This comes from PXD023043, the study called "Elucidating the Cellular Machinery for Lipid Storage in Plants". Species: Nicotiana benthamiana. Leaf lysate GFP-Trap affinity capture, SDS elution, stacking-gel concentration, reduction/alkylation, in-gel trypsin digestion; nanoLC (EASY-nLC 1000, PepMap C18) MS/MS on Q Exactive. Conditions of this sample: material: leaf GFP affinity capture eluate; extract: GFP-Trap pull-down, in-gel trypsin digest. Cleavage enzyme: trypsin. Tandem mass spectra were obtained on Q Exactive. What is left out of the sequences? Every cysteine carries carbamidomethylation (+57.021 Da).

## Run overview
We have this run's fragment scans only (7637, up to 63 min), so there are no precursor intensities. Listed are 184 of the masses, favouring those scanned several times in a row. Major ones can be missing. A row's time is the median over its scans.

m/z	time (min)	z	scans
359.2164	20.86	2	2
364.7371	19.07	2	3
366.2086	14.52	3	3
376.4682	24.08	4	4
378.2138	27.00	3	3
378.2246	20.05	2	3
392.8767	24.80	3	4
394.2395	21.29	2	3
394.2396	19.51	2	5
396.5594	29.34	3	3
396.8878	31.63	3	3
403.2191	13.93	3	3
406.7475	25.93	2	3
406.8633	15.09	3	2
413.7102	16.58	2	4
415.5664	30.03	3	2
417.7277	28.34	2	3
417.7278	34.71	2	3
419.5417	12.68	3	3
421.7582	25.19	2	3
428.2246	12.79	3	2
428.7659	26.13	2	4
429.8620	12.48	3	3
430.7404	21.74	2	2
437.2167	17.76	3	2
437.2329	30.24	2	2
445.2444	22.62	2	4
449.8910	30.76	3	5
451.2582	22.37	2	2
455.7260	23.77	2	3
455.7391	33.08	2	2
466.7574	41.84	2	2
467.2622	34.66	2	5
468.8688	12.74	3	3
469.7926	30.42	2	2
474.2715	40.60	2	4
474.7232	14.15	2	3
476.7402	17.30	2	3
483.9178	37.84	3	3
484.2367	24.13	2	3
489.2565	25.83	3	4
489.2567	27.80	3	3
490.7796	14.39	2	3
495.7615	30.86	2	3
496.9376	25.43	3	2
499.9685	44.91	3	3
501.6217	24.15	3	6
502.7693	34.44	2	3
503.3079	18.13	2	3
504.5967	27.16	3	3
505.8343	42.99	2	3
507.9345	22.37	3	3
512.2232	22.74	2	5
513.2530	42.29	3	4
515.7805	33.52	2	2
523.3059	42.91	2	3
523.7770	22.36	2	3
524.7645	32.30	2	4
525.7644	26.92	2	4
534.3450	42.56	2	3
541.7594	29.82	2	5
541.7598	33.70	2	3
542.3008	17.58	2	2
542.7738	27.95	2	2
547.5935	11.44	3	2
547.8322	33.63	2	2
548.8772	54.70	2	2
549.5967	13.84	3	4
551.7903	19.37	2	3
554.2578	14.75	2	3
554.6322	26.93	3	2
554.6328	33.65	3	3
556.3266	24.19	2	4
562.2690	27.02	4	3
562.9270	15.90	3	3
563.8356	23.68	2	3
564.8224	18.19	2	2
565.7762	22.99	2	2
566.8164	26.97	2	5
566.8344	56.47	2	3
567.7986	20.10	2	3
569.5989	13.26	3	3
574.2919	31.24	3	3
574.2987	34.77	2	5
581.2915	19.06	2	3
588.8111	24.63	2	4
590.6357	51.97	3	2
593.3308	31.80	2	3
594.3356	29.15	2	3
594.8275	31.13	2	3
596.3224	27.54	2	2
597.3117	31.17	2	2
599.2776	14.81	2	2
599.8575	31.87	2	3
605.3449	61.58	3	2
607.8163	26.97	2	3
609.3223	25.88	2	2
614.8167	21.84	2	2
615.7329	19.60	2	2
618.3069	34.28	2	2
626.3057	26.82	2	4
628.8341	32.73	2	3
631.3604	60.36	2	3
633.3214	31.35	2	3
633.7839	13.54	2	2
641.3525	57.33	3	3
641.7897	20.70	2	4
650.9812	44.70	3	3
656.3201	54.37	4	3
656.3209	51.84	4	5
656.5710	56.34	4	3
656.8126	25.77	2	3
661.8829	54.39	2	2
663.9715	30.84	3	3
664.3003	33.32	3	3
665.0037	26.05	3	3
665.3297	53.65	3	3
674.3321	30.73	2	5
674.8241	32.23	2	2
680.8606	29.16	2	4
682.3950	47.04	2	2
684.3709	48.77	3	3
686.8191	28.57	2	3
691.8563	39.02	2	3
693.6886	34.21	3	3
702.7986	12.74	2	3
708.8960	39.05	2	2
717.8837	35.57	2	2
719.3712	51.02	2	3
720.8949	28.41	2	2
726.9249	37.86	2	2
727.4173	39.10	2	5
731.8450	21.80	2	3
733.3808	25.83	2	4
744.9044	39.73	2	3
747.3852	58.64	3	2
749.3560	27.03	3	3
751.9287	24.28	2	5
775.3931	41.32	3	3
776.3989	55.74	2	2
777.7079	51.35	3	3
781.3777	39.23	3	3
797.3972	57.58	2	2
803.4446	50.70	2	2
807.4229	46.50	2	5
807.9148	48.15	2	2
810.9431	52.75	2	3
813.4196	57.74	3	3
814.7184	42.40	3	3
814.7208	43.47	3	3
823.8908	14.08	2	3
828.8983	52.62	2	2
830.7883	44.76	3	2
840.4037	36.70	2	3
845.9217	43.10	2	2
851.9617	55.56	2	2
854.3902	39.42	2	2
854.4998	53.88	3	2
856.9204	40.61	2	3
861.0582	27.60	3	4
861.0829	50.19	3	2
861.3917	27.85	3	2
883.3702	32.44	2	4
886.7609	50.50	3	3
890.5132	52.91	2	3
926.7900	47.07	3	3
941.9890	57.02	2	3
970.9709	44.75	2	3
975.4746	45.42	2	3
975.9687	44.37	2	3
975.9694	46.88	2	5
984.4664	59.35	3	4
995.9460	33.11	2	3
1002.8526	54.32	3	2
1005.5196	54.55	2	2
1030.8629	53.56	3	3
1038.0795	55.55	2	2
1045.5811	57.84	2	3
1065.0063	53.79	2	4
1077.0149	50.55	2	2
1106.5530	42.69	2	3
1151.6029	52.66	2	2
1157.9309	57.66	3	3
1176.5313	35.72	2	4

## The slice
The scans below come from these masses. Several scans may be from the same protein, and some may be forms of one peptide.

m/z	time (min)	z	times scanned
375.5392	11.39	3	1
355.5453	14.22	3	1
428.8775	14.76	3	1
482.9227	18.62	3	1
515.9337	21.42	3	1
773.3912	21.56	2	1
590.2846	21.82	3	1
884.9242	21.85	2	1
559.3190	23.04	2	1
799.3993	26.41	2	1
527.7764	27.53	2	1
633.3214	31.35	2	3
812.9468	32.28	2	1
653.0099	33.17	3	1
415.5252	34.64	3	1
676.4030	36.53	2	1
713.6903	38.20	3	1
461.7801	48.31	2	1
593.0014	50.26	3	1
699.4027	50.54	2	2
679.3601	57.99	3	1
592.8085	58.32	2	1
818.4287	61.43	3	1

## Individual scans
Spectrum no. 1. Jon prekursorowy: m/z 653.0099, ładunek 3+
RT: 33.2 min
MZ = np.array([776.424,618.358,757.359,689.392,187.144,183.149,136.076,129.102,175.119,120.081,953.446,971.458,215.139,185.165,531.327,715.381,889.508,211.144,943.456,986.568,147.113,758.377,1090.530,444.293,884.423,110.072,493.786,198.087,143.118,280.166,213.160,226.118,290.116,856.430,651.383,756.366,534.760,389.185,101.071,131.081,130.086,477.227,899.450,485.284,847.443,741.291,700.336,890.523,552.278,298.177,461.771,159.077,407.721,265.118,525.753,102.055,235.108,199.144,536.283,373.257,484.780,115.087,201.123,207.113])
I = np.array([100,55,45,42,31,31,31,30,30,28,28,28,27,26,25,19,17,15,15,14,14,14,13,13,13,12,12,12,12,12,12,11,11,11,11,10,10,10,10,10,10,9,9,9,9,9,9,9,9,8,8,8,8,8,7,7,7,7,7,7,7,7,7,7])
What it could be:
1. LVDAHGYQSPLSASSAVVR: 0.99
From: Dolichyl-diphosphooligosaccharide--protein glycosyltransferase subunit 2 (LOC104236922, A0A1U7XQS2, Nicotiana sylvestris)
Peak identities:
| m/z | ion |
|---|---|
| 776.424 | y8 |
| 618.358 | y6 |
| 689.392 | y7 |
| 183.149 | int(PL-CO) |
| 136.076 | imm Y |
| 175.119 | y1 |
| 953.446 | b9-H2O |
| 971.458 | b9 |
| 185.165 | a2 |
| 531.327 | y5 |
| 889.508 | y9 |
| 211.144 | int(PL) |
| 986.568 | y10 |
| 444.293 | y4 |
| 884.423 | b8 |
| 110.072 | imm H |
| 493.786 | y10²⁺ |
| 280.166 | int(SPL-H2O) |
| 213.160 | b2 |
| 856.430 | a8 |
| 756.366 | b7 |
| 534.760 | b10²⁺ |
| 101.071 | imm Q |
| 131.081 | int(SA-CO) |
| 477.227 | b9-H2O²⁺ |
| 298.177 | int(SPL) |
| 159.077 | int(SA) |
| 525.753 | b10-H2O²⁺ |
| 199.144 | int(VV) |
| 536.283 | b5 |
| 373.257 | y3 |
| 484.780 | y10-H2O²⁺ |
| 201.123 | int(LS) |

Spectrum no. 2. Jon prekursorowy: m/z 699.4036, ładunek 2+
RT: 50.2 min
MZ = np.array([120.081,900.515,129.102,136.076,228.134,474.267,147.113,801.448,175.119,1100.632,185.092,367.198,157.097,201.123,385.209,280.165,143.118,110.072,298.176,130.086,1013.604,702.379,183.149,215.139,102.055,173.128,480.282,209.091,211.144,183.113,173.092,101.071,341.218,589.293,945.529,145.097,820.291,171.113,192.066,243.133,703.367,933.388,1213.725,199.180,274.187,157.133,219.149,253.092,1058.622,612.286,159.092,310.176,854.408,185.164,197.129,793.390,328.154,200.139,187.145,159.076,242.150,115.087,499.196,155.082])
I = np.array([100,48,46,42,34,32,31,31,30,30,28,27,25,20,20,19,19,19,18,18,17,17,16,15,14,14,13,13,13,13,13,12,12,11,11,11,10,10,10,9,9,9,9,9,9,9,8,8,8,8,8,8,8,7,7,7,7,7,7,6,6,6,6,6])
What it could be:
1. SPLSIVVLDGIER: 0.99
From: Vesicle-fusing ATPase (LOC107817451, A0A1S4CCB8, Nicotiana tabacum)
Peak identities:
| m/z | ion |
|---|---|
| 900.515 | y8 |
| 474.267 | y4 |
| 801.448 | y7 |
| 175.119 | y1 |
| 1100.632 | y10 |
| 185.092 | b2 |
| 367.198 | b4-H2O |
| 157.097 | a2 |
| 385.209 | b4 |
| 280.165 | b3-H2O |
| 298.176 | b3 |
| 1013.604 | y9 |
| 702.379 | y6 |
| 102.055 | imm E |
| 480.282 | b5-H2O |
| 589.293 | y5 |
| 1213.725 | y11 |

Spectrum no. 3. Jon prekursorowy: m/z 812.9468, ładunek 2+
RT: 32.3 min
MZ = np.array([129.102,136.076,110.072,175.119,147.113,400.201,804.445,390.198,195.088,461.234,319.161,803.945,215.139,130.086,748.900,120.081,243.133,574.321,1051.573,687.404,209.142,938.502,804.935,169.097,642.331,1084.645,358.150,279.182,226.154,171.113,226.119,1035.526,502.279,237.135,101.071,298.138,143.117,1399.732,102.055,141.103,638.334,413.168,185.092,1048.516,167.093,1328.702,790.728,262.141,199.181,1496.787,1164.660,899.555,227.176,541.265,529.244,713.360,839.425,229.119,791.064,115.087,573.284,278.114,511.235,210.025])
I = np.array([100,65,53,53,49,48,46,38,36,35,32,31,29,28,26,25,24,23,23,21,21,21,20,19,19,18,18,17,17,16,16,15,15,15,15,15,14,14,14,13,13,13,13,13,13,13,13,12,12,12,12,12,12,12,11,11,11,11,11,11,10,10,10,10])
What it could be:
1. KPAEDGQLVILAAGDK: 0.99
From: Glyoxylate/succinic semialdehyde reductase 1 (LOC104217511, A0A1U7VVX0, Nicotiana sylvestris)
Peak identities:
| m/z | ion |
|---|---|
| 129.102 | y1-H2O |
| 147.113 | y1 |
| 804.445 | prec-H2O²⁺+i |
| 390.198 | y4 |
| 461.234 | y5 |
| 319.161 | y3 |
| 803.945 | prec-H2O²⁺ |
| 130.086 | y1-NH3 |
| 748.900 | y15²⁺ |
| 574.321 | y6 |
| 1051.573 | b10 |
| 687.404 | y7 |
| 938.502 | b9 |
| 1084.645 | y11 |
| 279.182 | b3-H2O |
| 226.154 | b2 |
| 101.071 | imm Q |
| 298.138 | int(PAE) |
| 1399.732 | y14 |
| 102.055 | imm E |
| 413.168 | int(PAED) |
| 1328.702 | y13 |
| 262.141 | y2 |
| 1496.787 | y15 |
| 1164.660 | b11 |
| 899.555 | y9 |
| 541.265 | b5 |
| 839.425 | b8 |

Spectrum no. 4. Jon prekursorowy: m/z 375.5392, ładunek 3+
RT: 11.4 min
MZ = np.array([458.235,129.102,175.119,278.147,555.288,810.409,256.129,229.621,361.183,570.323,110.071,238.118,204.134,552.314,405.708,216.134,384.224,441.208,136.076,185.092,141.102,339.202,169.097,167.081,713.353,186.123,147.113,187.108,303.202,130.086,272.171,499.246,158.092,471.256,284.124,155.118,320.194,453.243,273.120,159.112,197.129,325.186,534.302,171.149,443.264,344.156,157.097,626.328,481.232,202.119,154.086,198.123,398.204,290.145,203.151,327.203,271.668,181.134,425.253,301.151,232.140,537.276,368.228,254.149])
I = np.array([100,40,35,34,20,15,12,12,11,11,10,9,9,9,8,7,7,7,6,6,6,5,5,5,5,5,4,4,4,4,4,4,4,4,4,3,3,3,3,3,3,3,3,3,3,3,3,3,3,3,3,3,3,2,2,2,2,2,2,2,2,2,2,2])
What it could be:
1. VSKPSAPPADR: 0.99
From: Acetyltransferase component of pyruvate dehydrogenase complex (LOC104241914, A0A1U7Y7F0, Nicotiana sylvestris)
Peak identities:
| m/z | ion |
|---|---|
| 458.235 | y4 |
| 175.119 | y1 |
| 278.147 | y5²⁺ |
| 555.288 | y5 |
| 810.409 | y8 |
| 256.129 | int(PSA) |
| 229.621 | y4²⁺ |
| 361.183 | y3 |
| 570.323 | b6 |
| 238.118 | int(PSA-H2O) |
| 552.314 | b6-H2O |
| 405.708 | y8²⁺ |
| 216.134 | int(SK) |
| 384.224 | int(KPSA) |
| 441.208 | y4-NH3 |
| 185.092 | int(PS) |
| 169.097 | b2-H2O |
| 167.081 | int(PS-H2O) |
| 713.353 | y7 |
| 187.108 | b2 |
| 158.092 | y1-NH3 |
| 284.124 | int(PAD) |
| 273.120 | y2-NH3 |
| 159.112 | a2 |
| 325.186 | b7-H2O²⁺ |
| 344.156 | y3-NH3 |
| 157.097 | int(PS-CO) |
| 626.328 | y6 |
| 198.123 | int(SK-H2O) |
| 290.145 | y2 |
| 537.276 | y5-H2O |

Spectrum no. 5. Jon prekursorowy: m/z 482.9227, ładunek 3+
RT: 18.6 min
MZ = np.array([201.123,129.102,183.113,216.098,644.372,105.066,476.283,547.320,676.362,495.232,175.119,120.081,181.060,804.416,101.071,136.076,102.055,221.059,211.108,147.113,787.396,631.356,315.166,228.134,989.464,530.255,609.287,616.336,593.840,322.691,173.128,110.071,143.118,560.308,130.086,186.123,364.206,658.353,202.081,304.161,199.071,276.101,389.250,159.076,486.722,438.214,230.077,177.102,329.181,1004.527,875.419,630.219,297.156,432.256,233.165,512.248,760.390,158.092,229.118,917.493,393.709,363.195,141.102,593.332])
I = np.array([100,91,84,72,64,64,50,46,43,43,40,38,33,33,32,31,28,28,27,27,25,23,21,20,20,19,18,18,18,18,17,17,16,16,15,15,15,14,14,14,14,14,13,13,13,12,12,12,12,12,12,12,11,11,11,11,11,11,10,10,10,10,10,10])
What it could be:
1. SQLNSLQEASGGKK: 0.99
From: Acetyltransferase component of pyruvate dehydrogenase complex (LOC104241914, A0A1U7Y7F0, Nicotiana sylvestris)
Peak identities:
| m/z | ion |
|---|---|
| 129.102 | y1-H2O |
| 216.098 | b2 |
| 476.283 | y5 |
| 547.320 | y6 |
| 676.362 | y7 |
| 804.416 | y8 |
| 101.071 | imm Q |
| 102.055 | imm E |
| 147.113 | y1 |
| 787.396 | y8-NH3 |
| 315.166 | int(LNS) |
| 530.255 | b5 |
| 616.336 | y12²⁺ |
| 130.086 | y1-NH3 |
| 658.353 | y7-H2O |
| 202.081 | int(SGG) |
| 199.071 | b2-NH3 |
| 389.250 | y4 |
| 329.181 | b3 |
| 1004.527 | y10 |
| 297.156 | int(LNS-H2O) |
| 512.248 | b5-H2O |
| 917.493 | y9 |
| 393.709 | y8-H2O²⁺ |
Further peaks fit a co-eluting peptide: EVDINDEAQKER [z=3] - y1 175.119, b2 229.118, y2 304.161, y3 432.256, y5 631.356, y6 760.390, y7 875.419, y8 989.464

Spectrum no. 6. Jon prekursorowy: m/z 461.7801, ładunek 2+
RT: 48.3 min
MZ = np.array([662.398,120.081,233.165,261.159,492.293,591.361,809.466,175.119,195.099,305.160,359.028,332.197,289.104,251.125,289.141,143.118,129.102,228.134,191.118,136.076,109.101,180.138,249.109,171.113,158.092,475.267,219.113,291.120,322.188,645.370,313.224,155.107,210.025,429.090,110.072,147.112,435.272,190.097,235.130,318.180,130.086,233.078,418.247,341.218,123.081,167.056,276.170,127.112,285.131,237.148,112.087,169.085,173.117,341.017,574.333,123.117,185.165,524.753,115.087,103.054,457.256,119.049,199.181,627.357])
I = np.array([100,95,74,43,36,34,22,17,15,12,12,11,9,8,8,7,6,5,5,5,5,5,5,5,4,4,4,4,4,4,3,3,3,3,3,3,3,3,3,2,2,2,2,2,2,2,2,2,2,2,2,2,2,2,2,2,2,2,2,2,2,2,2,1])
What it could be:
1. LFAVGLFR: 0.99
From: Protein THYLAKOID FORMATION1, chloroplastic (LOC104224757, A0A1U7WJD5, Nicotiana sylvestris)
Peak identities:
| m/z | ion |
|---|---|
| 662.398 | y6 |
| 120.081 | imm F |
| 233.165 | a2 |
| 261.159 | b2 |
| 492.293 | y4 |
| 591.361 | y5 |
| 809.466 | y7 |
| 175.119 | y1 |
| 305.160 | y2-NH3 |
| 332.197 | b3 |
| 143.118 | int(AV-CO) |
| 228.134 | int(AVG) |
| 191.118 | int(FA-CO) |
| 171.113 | int(AV) |
| 158.092 | y1-NH3 |
| 475.267 | y4-NH3 |
| 219.113 | int(FA) |
| 322.188 | y2 |
| 645.370 | y6-NH3 |
| 435.272 | y3 |
| 318.180 | int(FAV) |
| 418.247 | y3-NH3 |
| 341.218 | int(AVGL) |
| 112.087 | imm R-NH3 |
| 574.333 | y5-NH3 |

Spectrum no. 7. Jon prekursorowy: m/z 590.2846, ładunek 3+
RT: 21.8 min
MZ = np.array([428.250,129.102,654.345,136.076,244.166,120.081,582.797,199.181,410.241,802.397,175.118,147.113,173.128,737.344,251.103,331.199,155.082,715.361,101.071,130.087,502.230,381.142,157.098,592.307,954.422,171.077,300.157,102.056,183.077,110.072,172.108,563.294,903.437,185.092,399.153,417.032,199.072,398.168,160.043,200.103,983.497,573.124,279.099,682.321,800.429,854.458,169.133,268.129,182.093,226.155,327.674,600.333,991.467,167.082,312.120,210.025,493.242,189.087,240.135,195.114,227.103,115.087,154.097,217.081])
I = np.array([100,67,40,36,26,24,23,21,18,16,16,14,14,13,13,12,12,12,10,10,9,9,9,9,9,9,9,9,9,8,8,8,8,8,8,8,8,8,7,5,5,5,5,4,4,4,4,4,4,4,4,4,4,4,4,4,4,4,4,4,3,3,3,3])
What it could be:
1. FKDYQPSTSDATPSPK: 0.99
From: Acetyltransferase component of pyruvate dehydrogenase complex (LOC104241914, A0A1U7Y7F0, Nicotiana sylvestris)
Peak identities:
| m/z | ion |
|---|---|
| 428.250 | y4 |
| 129.102 | y1-H2O |
| 136.076 | imm Y |
| 244.166 | y2 |
| 120.081 | imm F |
| 410.241 | y4-H2O |
| 802.397 | y8 |
| 147.113 | y1 |
| 331.199 | y3 |
| 715.361 | y7 |
| 101.071 | imm Q |
| 130.087 | y1-NH3 |
| 157.098 | y3-H2O²⁺ |
| 903.437 | y9 |
| 682.321 | b5 |
| 226.155 | y2-H2O |
| 600.333 | y6 |

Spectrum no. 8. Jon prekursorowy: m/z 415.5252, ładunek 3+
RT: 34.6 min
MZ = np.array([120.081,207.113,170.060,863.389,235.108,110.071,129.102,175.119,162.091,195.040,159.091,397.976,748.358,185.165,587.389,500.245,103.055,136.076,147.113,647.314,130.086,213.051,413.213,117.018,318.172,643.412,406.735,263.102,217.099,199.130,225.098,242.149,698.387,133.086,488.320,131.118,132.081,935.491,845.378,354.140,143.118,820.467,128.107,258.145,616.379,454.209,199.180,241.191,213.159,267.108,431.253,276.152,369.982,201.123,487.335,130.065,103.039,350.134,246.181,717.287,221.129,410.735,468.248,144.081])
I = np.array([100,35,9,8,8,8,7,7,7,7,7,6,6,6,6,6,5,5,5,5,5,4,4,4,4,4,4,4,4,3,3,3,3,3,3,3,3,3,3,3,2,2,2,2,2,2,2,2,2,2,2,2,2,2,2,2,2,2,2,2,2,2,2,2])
What it could be:
1. FSFDTFSHEK: 0.99
From: Aldehyde dehydrogenase (LOC104219448, A0A1U7VU17, Nicotiana sylvestris)
Peak identities:
| m/z | ion |
|---|---|
| 120.081 | imm F |
| 207.113 | y3²⁺ |
| 863.389 | y7 |
| 235.108 | b2 |
| 110.071 | imm H |
| 129.102 | y1-H2O |
| 748.358 | y6 |
| 500.245 | y4 |
| 147.113 | y1 |
| 647.314 | y5 |
| 130.086 | y1-NH3 |
| 413.213 | y3 |
| 263.102 | int(FD) |
| 217.099 | b2-H2O |
| 225.098 | int(SH) |
| 845.378 | y7-H2O |
| 354.140 | int(SHE) |
| 258.145 | y2-H2O |
| 267.108 | int(HE) |
| 276.152 | y2 |
| 350.134 | int(SFD) |

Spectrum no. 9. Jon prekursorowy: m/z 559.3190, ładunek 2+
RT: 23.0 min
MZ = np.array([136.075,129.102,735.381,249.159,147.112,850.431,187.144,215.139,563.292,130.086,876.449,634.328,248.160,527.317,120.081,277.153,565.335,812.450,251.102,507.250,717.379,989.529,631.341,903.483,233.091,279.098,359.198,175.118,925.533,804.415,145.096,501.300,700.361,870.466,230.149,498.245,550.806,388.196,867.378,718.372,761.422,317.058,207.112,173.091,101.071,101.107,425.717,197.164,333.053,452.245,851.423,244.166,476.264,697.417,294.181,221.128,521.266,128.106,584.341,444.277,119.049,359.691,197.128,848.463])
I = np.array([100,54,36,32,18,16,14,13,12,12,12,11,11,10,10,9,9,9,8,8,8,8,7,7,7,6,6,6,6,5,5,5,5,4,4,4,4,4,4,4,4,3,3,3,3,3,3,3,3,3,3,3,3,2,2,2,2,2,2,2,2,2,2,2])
What it could be:
1. KLDLM[+15.9949]GPVTK: 0.99
From: Dicarboxylate transporter 2.1, chloroplastic-like (LOC104224956, A0A1U7W8P1, Nicotiana sylvestris)
Peak identities:
| m/z | ion |
|---|---|
| 129.102 | y1-H2O |
| 147.112 | y1 |
| 130.086 | y1-NH3 |
| 876.449 | y8 |
| 248.160 | y2 |
| 527.317 | prec-CH4SO²⁺ |
| 812.450 | y8-CH4SO |
| 989.529 | y9 |
| 925.533 | y9-CH4SO |
| 501.300 | y5 |
| 870.466 | b8 |
| 230.149 | y2-H2O |
| 550.806 | prec-NH3²⁺ |
| 761.422 | y7 |
| 101.107 | a1 |
| 697.417 | y7-CH4SO |
| 584.341 | y6-CH4SO |
| 444.277 | y4 |

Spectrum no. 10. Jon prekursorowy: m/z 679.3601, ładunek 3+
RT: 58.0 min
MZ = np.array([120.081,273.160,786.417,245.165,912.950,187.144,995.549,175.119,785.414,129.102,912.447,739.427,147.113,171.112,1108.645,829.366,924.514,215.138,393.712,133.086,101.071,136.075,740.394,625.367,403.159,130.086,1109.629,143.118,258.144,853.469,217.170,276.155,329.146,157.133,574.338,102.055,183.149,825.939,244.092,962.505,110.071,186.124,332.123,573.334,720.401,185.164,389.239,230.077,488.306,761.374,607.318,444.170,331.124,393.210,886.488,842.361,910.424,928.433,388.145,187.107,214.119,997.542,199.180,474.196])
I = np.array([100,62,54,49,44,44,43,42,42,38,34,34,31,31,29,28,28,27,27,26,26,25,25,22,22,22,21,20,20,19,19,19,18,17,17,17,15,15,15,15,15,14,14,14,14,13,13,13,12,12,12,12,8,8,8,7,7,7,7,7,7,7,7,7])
What it could be:
1. IGSQDVNDVLAAIDHVIEK: 0.99
From: Acylamino-acid-releasing enzyme isoform X1 (LOC107782506, A0AC58SLZ9, Nicotiana tabacum)
Peak identities:
| m/z | ion |
|---|---|
| 995.549 | y9 |
| 129.102 | y1-H2O |
| 147.113 | y1 |
| 171.112 | b2 |
| 1108.645 | y10 |
| 829.366 | b8 |
| 924.514 | y8 |
| 101.071 | imm Q |
| 740.394 | y6 |
| 625.367 | y5 |
| 130.086 | y1-NH3 |
| 143.118 | a2 |
| 258.144 | b3 |
| 853.469 | y7 |
| 276.155 | y2 |
| 329.146 | int(DVN) |
| 102.055 | imm E |
| 825.939 | y15²⁺ |
| 110.071 | imm H |
| 389.239 | y3 |
| 488.306 | y4 |
| 444.170 | int(DVND) |
| 331.124 | int(SQD) |
| 910.424 | b9-H2O |
| 928.433 | b9 |
| 388.145 | int(GSQD) |

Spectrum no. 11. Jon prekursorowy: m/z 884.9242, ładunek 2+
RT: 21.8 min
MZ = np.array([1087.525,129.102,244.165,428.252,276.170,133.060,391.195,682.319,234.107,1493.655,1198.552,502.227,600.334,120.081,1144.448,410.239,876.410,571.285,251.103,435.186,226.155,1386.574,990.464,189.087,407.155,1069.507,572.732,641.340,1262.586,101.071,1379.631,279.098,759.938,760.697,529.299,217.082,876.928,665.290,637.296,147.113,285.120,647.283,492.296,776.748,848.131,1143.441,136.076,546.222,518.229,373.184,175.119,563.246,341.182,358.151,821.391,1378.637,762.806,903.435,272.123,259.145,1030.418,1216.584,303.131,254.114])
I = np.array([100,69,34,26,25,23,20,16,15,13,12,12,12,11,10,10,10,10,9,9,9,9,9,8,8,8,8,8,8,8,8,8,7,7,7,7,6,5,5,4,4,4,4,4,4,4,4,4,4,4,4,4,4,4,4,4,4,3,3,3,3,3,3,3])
The same neutral mass as scan 7, at another charge and at about the same time. Shared peaks include scan 7's b5, y1, y2, y4, y6 and y9.
What it could be:
1. FKDYQPSTSDATPSPK: 0.99
From: Acetyltransferase component of pyruvate dehydrogenase complex (LOC104241914, A0A1U7Y7F0, Nicotiana sylvestris)
Peak identities:
| m/z | ion |
|---|---|
| 1087.525 | y11 |
| 129.102 | y1-H2O |
| 244.165 | y2 |
| 428.252 | y4 |
| 276.170 | b2 |
| 391.195 | b3 |
| 682.319 | b5 |
| 1493.655 | y14 |
| 1198.552 | y12-NH3 |
| 600.334 | y6 |
| 120.081 | imm F |
| 410.239 | y4-H2O |
| 876.410 | prec-NH3²⁺ |
| 251.103 | int(DY-CO) |
| 226.155 | y2-H2O |
| 990.464 | y10 |
| 189.087 | int(ST) |
| 407.155 | int(DYQ) |
| 1069.507 | y11-H2O |
| 101.071 | imm Q |
| 279.098 | int(DY) |
| 529.299 | y5 |
| 665.290 | b5-NH3 |
| 147.113 | y1 |
| 136.076 | imm Y |
| 373.184 | b3-H2O |
| 1378.637 | y13 |
| 903.435 | y9 |
| 259.145 | b2-NH3 |

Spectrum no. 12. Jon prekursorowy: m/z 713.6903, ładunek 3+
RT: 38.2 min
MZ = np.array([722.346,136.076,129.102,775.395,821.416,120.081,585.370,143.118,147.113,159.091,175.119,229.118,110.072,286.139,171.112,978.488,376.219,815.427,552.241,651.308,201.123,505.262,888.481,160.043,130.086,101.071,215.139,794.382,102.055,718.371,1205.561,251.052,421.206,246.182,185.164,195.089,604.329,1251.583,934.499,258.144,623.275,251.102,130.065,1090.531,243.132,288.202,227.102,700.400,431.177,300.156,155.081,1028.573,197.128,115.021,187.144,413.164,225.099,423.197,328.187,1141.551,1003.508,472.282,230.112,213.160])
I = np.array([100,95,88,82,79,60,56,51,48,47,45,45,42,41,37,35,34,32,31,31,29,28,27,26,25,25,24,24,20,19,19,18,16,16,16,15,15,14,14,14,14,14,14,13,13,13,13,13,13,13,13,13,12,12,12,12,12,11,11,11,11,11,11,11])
What it could be:
1. VDHAEVAVLDSDLGNVETQK: 0.99
From: Dolichyl-diphosphooligosaccharide--protein glycosyltransferase subunit 2 (LOC104236922, A0A1U7XQS2, Nicotiana sylvestris)
Peak identities:
| m/z | ion |
|---|---|
| 722.346 | b7 |
| 129.102 | y1-H2O |
| 775.395 | y7 |
| 821.416 | b8 |
| 147.113 | y1 |
| 110.072 | imm H |
| 286.139 | int(DLG) |
| 376.219 | y3 |
| 552.241 | b5 |
| 651.308 | b6 |
| 505.262 | y4 |
| 888.481 | y8 |
| 130.086 | y1-NH3 |
| 101.071 | imm Q |
| 102.055 | imm E |
| 718.371 | y6 |
| 1205.561 | y11 |
| 604.329 | y5 |
| 1251.583 | b12 |
| 934.499 | b9 |
| 258.144 | y2-NH3 |
| 1090.531 | y10 |
| 431.177 | int(LDSD) |
| 300.156 | int(AEV) |
| 423.197 | b4 |
| 328.187 | int(VLD) |
| 1003.508 | y9 |

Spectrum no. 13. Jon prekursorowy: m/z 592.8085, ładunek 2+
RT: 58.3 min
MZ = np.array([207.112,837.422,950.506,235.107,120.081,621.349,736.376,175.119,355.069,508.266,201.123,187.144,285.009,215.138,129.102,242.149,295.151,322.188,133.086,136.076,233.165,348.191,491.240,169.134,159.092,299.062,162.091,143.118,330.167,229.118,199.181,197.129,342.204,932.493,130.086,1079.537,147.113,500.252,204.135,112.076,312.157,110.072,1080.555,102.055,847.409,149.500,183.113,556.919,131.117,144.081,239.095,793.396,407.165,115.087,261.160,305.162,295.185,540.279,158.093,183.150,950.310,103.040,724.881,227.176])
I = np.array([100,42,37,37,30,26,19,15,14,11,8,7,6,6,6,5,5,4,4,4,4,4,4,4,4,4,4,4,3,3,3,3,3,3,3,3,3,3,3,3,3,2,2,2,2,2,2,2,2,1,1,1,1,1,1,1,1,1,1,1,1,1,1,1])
What it could be:
1. SFLTDIWFR: 0.99
From: Aldehyde dehydrogenase (LOC104219448, A0A1U7VU17, Nicotiana sylvestris)
Peak identities:
| m/z | ion |
|---|---|
| 207.112 | a2 |
| 837.422 | y6 |
| 950.506 | y7 |
| 235.107 | b2 |
| 120.081 | imm F |
| 621.349 | y4 |
| 736.376 | y5 |
| 175.119 | y1 |
| 508.266 | y3 |
| 201.123 | int(DI-CO) |
| 187.144 | int(LT-CO) |
| 215.138 | int(LT) |
| 322.188 | y2 |
| 233.165 | int(FL-CO) |
| 348.191 | b3 |
| 491.240 | y3-NH3 |
| 159.092 | imm W |
| 330.167 | int(LTD) |
| 229.118 | int(DI) |
| 197.129 | int(LT-H2O) |
| 932.493 | y7-H2O |
| 312.157 | int(LTD-H2O) |
| 1080.555 | y8-NH3 |
| 261.160 | int(FL) |
| 305.162 | y2-NH3 |
| 158.093 | y1-NH3 |

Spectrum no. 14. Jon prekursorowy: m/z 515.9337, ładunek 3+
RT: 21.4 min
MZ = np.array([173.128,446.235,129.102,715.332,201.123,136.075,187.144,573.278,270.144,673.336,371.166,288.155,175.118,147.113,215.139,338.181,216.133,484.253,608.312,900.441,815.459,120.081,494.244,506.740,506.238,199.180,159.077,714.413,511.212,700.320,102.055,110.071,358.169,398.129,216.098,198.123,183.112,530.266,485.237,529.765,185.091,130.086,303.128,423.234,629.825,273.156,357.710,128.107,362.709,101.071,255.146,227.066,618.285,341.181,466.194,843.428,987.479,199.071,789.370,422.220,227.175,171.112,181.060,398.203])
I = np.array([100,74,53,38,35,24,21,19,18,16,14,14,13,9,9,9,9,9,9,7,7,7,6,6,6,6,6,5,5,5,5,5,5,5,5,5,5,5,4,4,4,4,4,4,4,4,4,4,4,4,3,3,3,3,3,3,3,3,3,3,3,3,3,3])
What it could be:
1. SLSLSAGSKPGDPSSR: 0.99
From: Dicarboxylate transporter 2.1, chloroplastic-like (LOC104224956, A0A1U7W8P1, Nicotiana sylvestris)
Peak identities:
| m/z | ion |
|---|---|
| 173.128 | a2 |
| 446.235 | y4 |
| 715.332 | y7 |
| 201.123 | b2 |
| 573.278 | y12²⁺ |
| 270.144 | b3-H2O |
| 673.336 | y14²⁺ |
| 288.155 | b3 |
| 175.118 | y1 |
| 216.133 | int(SK) |
| 494.244 | y10²⁺ |
| 159.077 | int(SA) |
| 358.169 | y7²⁺ |
| 216.098 | int(SAG) |
| 198.123 | int(SK-H2O) |
| 183.112 | b2-H2O |
| 530.266 | y11²⁺+i |
| 485.237 | y10-H2O²⁺ |
| 529.765 | y11²⁺ |
| 185.091 | int(PS) |
| 303.128 | int(SAGS) |
| 629.825 | y13²⁺ |
| 273.156 | int(GSK) |
| 255.146 | int(GSK-H2O) |
| 618.285 | y6 |
| 843.428 | y8 |
| 987.479 | y10 |
| 422.220 | y8²⁺ |
| 398.203 | int(KPGD) |

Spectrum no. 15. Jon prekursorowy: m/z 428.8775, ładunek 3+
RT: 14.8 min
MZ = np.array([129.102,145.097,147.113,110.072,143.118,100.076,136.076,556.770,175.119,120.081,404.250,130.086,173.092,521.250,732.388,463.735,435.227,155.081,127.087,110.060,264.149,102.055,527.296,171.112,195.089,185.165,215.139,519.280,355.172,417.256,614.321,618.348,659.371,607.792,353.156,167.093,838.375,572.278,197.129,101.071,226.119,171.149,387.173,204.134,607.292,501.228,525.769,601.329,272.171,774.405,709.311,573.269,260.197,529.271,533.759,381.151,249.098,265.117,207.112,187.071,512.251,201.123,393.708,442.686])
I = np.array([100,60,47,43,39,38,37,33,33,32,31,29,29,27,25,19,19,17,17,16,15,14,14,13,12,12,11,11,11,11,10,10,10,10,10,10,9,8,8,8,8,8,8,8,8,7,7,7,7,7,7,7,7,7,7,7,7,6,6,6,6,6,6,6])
What it could be:
1. ATADGHNVDSGLK: 0.99
From: glycerol kinase (LOC104211349, A0A1U7URH2, Nicotiana sylvestris)
Peak identities:
| m/z | ion |
|---|---|
| 129.102 | y1-H2O |
| 145.097 | a2 |
| 147.113 | y1 |
| 110.072 | imm H |
| 143.118 | int(GL-CO) |
| 556.770 | y11²⁺ |
| 404.250 | y4 |
| 130.086 | y1-NH3 |
| 173.092 | b2 |
| 521.250 | y10²⁺ |
| 732.388 | y7 |
| 463.735 | y9²⁺ |
| 435.227 | y8²⁺ |
| 155.081 | b2-H2O |
| 171.112 | int(GL) |
| 195.089 | int(GH) |
| 519.280 | y5 |
| 618.348 | y6 |
| 607.792 | y12²⁺+i |
| 167.093 | int(GH-CO) |
| 226.119 | b3-H2O |
| 607.292 | y12²⁺ |
| 260.197 | y2 |
| 381.151 | int(ADGH) |
| 187.071 | int(AD) |
| 512.251 | y10-H2O²⁺ |

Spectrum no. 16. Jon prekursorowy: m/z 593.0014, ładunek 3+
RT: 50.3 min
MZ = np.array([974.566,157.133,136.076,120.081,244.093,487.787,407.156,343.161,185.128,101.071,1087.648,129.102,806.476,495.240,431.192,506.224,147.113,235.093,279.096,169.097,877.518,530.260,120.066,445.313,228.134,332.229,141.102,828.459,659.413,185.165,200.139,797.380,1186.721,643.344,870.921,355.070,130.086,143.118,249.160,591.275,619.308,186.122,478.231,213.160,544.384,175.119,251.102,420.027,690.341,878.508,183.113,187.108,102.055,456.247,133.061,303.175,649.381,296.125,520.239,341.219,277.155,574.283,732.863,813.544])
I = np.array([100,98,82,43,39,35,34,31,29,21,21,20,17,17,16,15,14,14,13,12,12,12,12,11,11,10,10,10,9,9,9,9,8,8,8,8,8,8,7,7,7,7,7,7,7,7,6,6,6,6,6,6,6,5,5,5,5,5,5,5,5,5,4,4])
What it could be:
1. ALYDQVLPAFDVLGKK: 0.99
From: Glyoxylate/succinic semialdehyde reductase 1 (LOC104217511, A0A1U7VVX0, Nicotiana sylvestris)
Peak identities:
| m/z | ion |
|---|---|
| 974.566 | y9 |
| 157.133 | a2 |
| 136.076 | imm Y |
| 120.081 | imm F |
| 244.093 | int(DQ) |
| 487.787 | y9²⁺ |
| 407.156 | int(YDQ) |
| 343.161 | int(DQV) |
| 185.128 | b2 |
| 101.071 | imm Q |
| 1087.648 | y10 |
| 129.102 | y1-H2O |
| 806.476 | y7 |
| 431.192 | int(PAFD) |
| 506.224 | int(YDQV) |
| 147.113 | y1 |
| 279.096 | int(YD) |
| 169.097 | int(PA) |
| 877.518 | y8 |
| 530.260 | int(PAFDV) |
| 445.313 | y4 |
| 228.134 | int(QV) |
| 332.229 | y3 |
| 141.102 | int(PA-CO) |
| 659.413 | y6 |
| 185.165 | int(VL-CO) |
| 200.139 | int(QV-CO) |
| 1186.721 | y11 |
| 643.344 | int(PAFDVL) |
| 130.086 | y1-NH3 |
| 249.160 | int(LY-CO) |
| 591.275 | b5 |
| 186.122 | int(GK) |
| 213.160 | int(VL) |
| 544.384 | y5 |
| 251.102 | int(YD-CO) |
| 690.341 | b6 |
| 456.247 | int(DQVL) |
| 649.381 | y12-NH3²⁺ |
| 520.239 | int(LYDQ) |
| 341.219 | int(QVL) |
| 277.155 | int(LY) |

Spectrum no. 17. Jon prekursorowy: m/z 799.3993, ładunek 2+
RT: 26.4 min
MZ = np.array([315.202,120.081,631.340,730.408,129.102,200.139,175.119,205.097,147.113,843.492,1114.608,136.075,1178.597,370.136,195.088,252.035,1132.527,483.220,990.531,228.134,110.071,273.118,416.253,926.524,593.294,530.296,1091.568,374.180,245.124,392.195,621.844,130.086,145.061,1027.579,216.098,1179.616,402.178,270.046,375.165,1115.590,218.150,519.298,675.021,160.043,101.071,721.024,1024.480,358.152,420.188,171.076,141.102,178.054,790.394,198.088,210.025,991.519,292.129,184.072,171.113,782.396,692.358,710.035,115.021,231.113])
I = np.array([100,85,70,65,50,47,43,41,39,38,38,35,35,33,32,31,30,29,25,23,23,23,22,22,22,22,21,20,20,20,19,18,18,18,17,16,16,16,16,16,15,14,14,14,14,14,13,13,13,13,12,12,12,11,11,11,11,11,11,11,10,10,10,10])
What it could be:
1. FGSGASTM[+15.9949]IVTNTPAK: 0.99
From: Vesicle-fusing ATPase (LOC107817451, A0A1S4CCB8, Nicotiana tabacum)
Peak identities:
| m/z | ion |
|---|---|
| 315.202 | y3 |
| 120.081 | imm F |
| 631.340 | y6 |
| 730.408 | y7 |
| 129.102 | y1-H2O |
| 200.139 | y2-H2O |
| 205.097 | b2 |
| 147.113 | y1 |
| 843.492 | y8 |
| 1114.608 | y11-CH4SO |
| 1178.597 | y11 |
| 990.531 | y9 |
| 273.118 | int(GSGA) |
| 416.253 | y4 |
| 926.524 | y9-CH4SO |
| 530.296 | y5 |
| 1091.568 | y10 |
| 392.195 | a5 |
| 130.086 | y1-NH3 |
| 145.061 | int(GS) |
| 1027.579 | y10-CH4SO |
| 216.098 | int(TN) |
| 402.178 | b5-H2O |
| 218.150 | y2 |
| 420.188 | b5 |
| 790.394 | prec-H2O²⁺ |
| 198.088 | int(TN-H2O) |
| 292.129 | b3 |

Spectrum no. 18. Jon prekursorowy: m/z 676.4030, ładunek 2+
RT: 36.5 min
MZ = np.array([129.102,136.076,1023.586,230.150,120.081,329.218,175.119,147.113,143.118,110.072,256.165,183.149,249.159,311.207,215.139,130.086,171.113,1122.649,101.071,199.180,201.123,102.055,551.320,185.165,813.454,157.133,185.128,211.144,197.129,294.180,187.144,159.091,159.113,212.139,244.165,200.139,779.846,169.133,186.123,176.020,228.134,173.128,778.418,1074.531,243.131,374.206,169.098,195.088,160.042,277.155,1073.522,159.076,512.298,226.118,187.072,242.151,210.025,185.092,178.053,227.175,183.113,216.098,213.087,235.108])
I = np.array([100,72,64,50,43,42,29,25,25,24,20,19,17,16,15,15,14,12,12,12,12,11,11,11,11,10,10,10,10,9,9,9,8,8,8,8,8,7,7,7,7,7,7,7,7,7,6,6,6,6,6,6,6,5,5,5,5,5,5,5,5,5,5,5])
What it could be:
1. TKVPIYVTGFVK: 0.90
From: Dolichyl-diphosphooligosaccharide--protein glycosyltransferase subunit 2 (LOC104236922, A0A1U7XQS2, Nicotiana sylvestris)
Peak identities:
| m/z | ion |
|---|---|
| 129.102 | y1-H2O |
| 136.076 | imm Y |
| 1023.586 | y9 |
| 230.150 | b2 |
| 120.081 | imm F |
| 329.218 | b3 |
| 147.113 | y1 |
| 311.207 | b3-H2O |
| 130.086 | y1-NH3 |
| 1122.649 | y10 |
| 551.320 | y5 |
| 813.454 | y7 |
| 212.139 | b2-H2O |
| 374.206 | int(PIY) |
| 512.298 | y9²⁺ |

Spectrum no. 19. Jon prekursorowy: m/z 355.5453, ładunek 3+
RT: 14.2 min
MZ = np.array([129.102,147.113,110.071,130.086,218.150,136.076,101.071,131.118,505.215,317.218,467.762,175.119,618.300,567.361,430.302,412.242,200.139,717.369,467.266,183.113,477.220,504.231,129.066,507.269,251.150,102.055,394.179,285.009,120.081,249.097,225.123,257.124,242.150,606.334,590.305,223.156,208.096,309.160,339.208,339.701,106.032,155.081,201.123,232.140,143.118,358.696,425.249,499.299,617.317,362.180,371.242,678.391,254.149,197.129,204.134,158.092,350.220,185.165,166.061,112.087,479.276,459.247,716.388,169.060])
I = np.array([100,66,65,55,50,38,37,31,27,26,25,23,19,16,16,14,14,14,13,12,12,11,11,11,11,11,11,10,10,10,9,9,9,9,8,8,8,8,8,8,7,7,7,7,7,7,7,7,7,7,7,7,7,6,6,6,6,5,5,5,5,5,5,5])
What it could be:
1. IQGAQHIVAK: 0.99
From: Nuclear transport factor 2-like (LOC104211634, A0A1U7UXY2, Nicotiana sylvestris)
Peak identities:
| m/z | ion |
|---|---|
| 129.102 | y1-H2O |
| 147.113 | y1 |
| 110.071 | imm H |
| 130.086 | y1-NH3 |
| 218.150 | y2 |
| 101.071 | imm Q |
| 317.218 | y3 |
| 467.762 | y9-NH3²⁺ |
| 618.300 | b6-NH3 |
| 567.361 | y5 |
| 430.302 | y4 |
| 412.242 | y8²⁺ |
| 200.139 | y2-H2O |
| 129.066 | int(GA) |
| 251.150 | int(HI) |
| 225.123 | b2-NH3 |
| 257.124 | int(QGA) |
| 242.150 | b2 |
| 223.156 | int(HI-CO) |
| 309.160 | b6-H2O²⁺ |
| 339.701 | y6-NH3²⁺ |
| 201.123 | y2-NH3 |
| 617.317 | b6-H2O |
| 678.391 | y6-NH3 |
| 350.220 | int(HIV) |

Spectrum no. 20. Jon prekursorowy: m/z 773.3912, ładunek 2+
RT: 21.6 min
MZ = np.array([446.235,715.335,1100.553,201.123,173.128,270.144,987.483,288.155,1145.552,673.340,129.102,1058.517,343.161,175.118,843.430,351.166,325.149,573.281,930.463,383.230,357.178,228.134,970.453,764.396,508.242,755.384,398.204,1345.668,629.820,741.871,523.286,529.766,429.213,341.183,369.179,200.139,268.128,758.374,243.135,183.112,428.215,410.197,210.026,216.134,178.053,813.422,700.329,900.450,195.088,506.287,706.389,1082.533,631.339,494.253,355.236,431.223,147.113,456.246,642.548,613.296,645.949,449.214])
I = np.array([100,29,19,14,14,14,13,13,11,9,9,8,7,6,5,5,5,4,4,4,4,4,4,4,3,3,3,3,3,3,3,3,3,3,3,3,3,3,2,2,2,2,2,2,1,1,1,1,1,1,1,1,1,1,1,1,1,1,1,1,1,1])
The same neutral mass as scan 14, in a different charge state and at about the same time. Recurring here: scan 14's y4, y7, y8, y10, y11²⁺, y12²⁺, y13²⁺ and y14²⁺.
What it could be:
1. SLSLSAGSKPGDPSSR: 0.90
From: Dicarboxylate transporter 2.1, chloroplastic-like (LOC104224956, A0A1U7W8P1, Nicotiana sylvestris)
Peak identities:
| m/z | ion |
|---|---|
| 446.235 | y4 |
| 715.335 | y7 |
| 1100.553 | b12 |
| 201.123 | b2 |
| 173.128 | a2 |
| 270.144 | b3-H2O |
| 987.483 | y10 |
| 288.155 | b3 |
| 1145.552 | y12 |
| 673.340 | y14²⁺ |
| 1058.517 | y11 |
| 175.118 | y1 |
| 843.430 | y8 |
| 573.281 | y12²⁺ |
| 930.463 | y9 |
| 383.230 | b4-H2O |
| 970.453 | y10-NH3 |
| 764.396 | prec-H2O²⁺ |
| 398.204 | int(KPGD) |
| 1345.668 | y14 |
| 629.820 | y13²⁺ |
| 529.766 | y11²⁺ |
| 429.213 | y4-NH3 |
| 183.112 | b2-H2O |
| 216.134 | int(SK) |
| 456.246 | b10-NH3²⁺ |

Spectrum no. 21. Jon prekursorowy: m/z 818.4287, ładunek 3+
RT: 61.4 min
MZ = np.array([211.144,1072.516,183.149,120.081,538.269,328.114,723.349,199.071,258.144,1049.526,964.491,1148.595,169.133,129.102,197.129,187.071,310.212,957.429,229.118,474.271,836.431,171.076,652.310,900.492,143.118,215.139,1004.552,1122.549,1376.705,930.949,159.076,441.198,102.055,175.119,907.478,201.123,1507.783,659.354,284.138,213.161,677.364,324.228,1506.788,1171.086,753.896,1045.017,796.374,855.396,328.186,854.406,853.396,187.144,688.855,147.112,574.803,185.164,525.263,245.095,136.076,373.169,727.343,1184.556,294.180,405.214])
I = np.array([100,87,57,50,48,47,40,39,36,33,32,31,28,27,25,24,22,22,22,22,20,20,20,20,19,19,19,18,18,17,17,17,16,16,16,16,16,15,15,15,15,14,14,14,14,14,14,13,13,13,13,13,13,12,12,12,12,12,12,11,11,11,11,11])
What it could be:
1. SGLDPHTLLDVLDLGAIANPM[+15.9949]FK: 0.99
From: Glyoxylate/succinic semialdehyde reductase 1 (LOC104217511, A0A1U7VVX0, Nicotiana sylvestris)
Peak identities:
| m/z | ion |
|---|---|
| 120.081 | imm F |
| 538.269 | y4 |
| 723.349 | y6 |
| 258.144 | b3 |
| 1049.526 | b10 |
| 964.491 | y9 |
| 1148.595 | b11 |
| 129.102 | y1-H2O |
| 474.271 | y4-CH4SO |
| 836.431 | y7 |
| 652.310 | y5 |
| 900.492 | y9-CH4SO |
| 1376.705 | b13 |
| 907.478 | y8 |
| 659.354 | y6-CH4SO |
| 677.364 | int(PHTLLD) |
| 328.186 | int(LDV) |
| 688.855 | b13²⁺ |
| 147.112 | y1 |
| 574.803 | b11²⁺ |
| 525.263 | b10²⁺ |
| 373.169 | b4 |
| 294.180 | y2 |

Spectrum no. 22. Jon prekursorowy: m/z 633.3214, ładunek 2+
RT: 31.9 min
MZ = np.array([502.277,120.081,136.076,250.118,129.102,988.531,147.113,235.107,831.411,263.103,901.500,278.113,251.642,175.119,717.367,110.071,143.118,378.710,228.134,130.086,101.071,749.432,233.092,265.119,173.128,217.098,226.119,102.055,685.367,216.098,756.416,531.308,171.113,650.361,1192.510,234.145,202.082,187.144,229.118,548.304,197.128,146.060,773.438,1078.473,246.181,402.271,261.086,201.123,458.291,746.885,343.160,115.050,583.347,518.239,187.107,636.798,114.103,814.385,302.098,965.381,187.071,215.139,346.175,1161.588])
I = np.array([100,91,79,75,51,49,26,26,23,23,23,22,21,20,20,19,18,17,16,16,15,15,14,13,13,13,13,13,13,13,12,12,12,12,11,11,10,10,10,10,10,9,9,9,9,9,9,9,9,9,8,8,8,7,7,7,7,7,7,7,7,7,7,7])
What it could be:
1. NYSGAELEGVVK: 0.99
From: Vesicle-fusing ATPase (LOC107817451, A0A1S4CCB8, Nicotiana tabacum)
Peak identities:
| m/z | ion |
|---|---|
| 136.076 | imm Y |
| 250.118 | a2 |
| 129.102 | y1-H2O |
| 988.531 | y10 |
| 147.113 | y1 |
| 901.500 | y9 |
| 278.113 | b2 |
| 378.710 | y7-NH3²⁺ |
| 130.086 | y1-NH3 |
| 102.055 | imm E |
| 216.098 | int(SGA) |
| 756.416 | y7-NH3 |
| 531.308 | y5 |
| 773.438 | y7 |
| 246.181 | y2 |
| 402.271 | y4 |
| 261.086 | b2-NH3 |

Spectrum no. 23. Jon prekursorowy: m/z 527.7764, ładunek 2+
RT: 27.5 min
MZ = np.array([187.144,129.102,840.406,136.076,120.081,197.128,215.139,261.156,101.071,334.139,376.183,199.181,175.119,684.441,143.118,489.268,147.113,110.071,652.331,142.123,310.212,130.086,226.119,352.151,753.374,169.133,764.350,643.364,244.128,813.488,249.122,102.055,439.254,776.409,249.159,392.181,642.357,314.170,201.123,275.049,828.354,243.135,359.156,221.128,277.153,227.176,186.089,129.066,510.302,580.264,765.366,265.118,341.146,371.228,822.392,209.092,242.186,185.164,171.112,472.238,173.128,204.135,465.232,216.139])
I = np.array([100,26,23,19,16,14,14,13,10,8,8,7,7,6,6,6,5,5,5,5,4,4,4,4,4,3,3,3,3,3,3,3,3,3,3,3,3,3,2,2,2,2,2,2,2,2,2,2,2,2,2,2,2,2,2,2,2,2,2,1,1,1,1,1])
What it could be:
1. TISTYLDNK: 0.99
From: Aldehyde dehydrogenase (LOC104219448, A0A1U7VU17, Nicotiana sylvestris)
Peak identities:
| m/z | ion |
|---|---|
| 187.144 | a2 |
| 129.102 | y1-H2O |
| 840.406 | y7 |
| 136.076 | imm Y |
| 197.128 | b2-H2O |
| 215.139 | b2 |
| 261.156 | y2 |
| 334.139 | int(STY-H2O) |
| 376.183 | y3 |
| 489.268 | y4 |
| 147.113 | y1 |
| 652.331 | y5 |
| 130.086 | y1-NH3 |
| 352.151 | int(STY) |
| 753.374 | y6 |
| 244.128 | y2-NH3 |
| 249.159 | int(YL-CO) |
| 392.181 | int(YLD) |
| 201.123 | int(IS) |
| 359.156 | y3-NH3 |
| 277.153 | int(YL) |
| 265.118 | int(TY) |
| 822.392 | y7-H2O |
| 472.238 | y4-NH3 |
| 173.128 | int(IS-CO) |
| 465.232 | int(ISTY) |

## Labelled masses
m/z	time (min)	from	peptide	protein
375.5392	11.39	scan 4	VSKPSAPPADR	Acetyltransferase component of pyruvate dehydrogenase complex (A0A1U7Y7F0)
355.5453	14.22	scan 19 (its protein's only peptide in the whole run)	IQGAQHIVAK	Nuclear transport factor 2-like (A0A1U7UXY2) (rests on one peptide)
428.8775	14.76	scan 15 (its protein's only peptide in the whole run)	ATADGHNVDSGLK	glycerol kinase (A0A1U7URH2) (rests on one peptide)
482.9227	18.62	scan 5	SQLNSLQEASGGKK	Acetyltransferase component of pyruvate dehydrogenase complex (A0A1U7Y7F0)
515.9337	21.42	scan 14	SLSLSAGSKPGDPSSR	Dicarboxylate transporter 2.1, chloroplastic-like (A0A1U7W8P1)
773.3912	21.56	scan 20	SLSLSAGSKPGDPSSR	Dicarboxylate transporter 2.1, chloroplastic-like (A0A1U7W8P1)
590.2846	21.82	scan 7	FKDYQPSTSDATPSPK	Acetyltransferase component of pyruvate dehydrogenase complex (A0A1U7Y7F0)
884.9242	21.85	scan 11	FKDYQPSTSDATPSPK	Acetyltransferase component of pyruvate dehydrogenase complex (A0A1U7Y7F0)
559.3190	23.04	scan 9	KLDLM[+15.9949]GPVTK	Dicarboxylate transporter 2.1, chloroplastic-like (A0A1U7W8P1)
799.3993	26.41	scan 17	FGSGASTM[+15.9949]IVTNTPAK	Vesicle-fusing ATPase (A0A1S4CCB8)
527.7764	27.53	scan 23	TISTYLDNK	Aldehyde dehydrogenase (A0A1U7VU17)
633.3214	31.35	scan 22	NYSGAELEGVVK	Vesicle-fusing ATPase (A0A1S4CCB8)
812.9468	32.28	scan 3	KPAEDGQLVILAAGDK	Glyoxylate/succinic semialdehyde reductase 1 (A0A1U7VVX0)
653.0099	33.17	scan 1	LVDAHGYQSPLSASSAVVR	Dolichyl-diphosphooligosaccharide--protein glycosyltransferase subunit 2 (A0A1U7XQS2)
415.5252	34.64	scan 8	FSFDTFSHEK	Aldehyde dehydrogenase (A0A1U7VU17)
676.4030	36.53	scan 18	TKVPIYVTGFVK	Dolichyl-diphosphooligosaccharide--protein glycosyltransferase subunit 2 (A0A1U7XQS2)
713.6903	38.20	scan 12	VDHAEVAVLDSDLGNVETQK	Dolichyl-diphosphooligosaccharide--protein glycosyltransferase subunit 2 (A0A1U7XQS2)
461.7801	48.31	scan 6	LFAVGLFR	Protein THYLAKOID FORMATION1, chloroplastic (A0A1U7WJD5)
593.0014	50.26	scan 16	ALYDQVLPAFDVLGKK	Glyoxylate/succinic semialdehyde reductase 1 (A0A1U7VVX0)
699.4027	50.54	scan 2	SPLSIVVLDGIER	Vesicle-fusing ATPase (A0A1S4CCB8)
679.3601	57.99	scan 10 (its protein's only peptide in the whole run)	IGSQDVNDVLAAIDHVIEK	Acylamino-acid-releasing enzyme isoform X1 (A0AC58SLZ9) (rests on one peptide)
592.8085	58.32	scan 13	SFLTDIWFR	Aldehyde dehydrogenase (A0A1U7VU17)
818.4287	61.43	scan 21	SGLDPHTLLDVLDLGAIANPM[+15.9949]FK	Glyoxylate/succinic semialdehyde reductase 1 (A0A1U7VVX0)

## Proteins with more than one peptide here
- Scans 1, 12 and 18: 3 peptides of Dolichyl-diphosphooligosaccharide--protein glycosyltransferase subunit 2 (LOC104236922, A0A1U7XQS2, Nicotiana sylvestris). These scans cover residues 235-253 and 411-442 of its 689 residues.
- Scans 2, 17 and 22: 3 peptides of Vesicle-fusing ATPase (LOC107817451, A0A1S4CCB8, Nicotiana tabacum). These scans cover residues 5-20, 431-442 and 588-600 of its 739 residues.
- Scans 3, 16 and 21: 3 peptides of Glyoxylate/succinic semialdehyde reductase 1 (LOC104217511, A0A1U7VVX0, Nicotiana sylvestris). These scans cover residues 126-157 and 195-217 of its 292 residues.
- Scans 4, 5, 7 and 11: 3 peptides of Acetyltransferase component of pyruvate dehydrogenase complex (LOC104241914, A0A1U7Y7F0, Nicotiana sylvestris). These scans cover residues 221-236, 259-269 and 370-383 of its 558 residues.
- Scans 8, 13 and 23: 3 peptides of Aldehyde dehydrogenase (LOC104219448, A0A1U7VU17, Nicotiana sylvestris). These scans cover residues 153-161, 425-434 and 440-448 of its 481 residues.
- Scans 9, 14 and 20: 2 peptides of Dicarboxylate transporter 2.1, chloroplastic-like (LOC104224956, A0A1U7W8P1, Nicotiana sylvestris). These scans cover residues 264-279 and 368-377 of its 583 residues.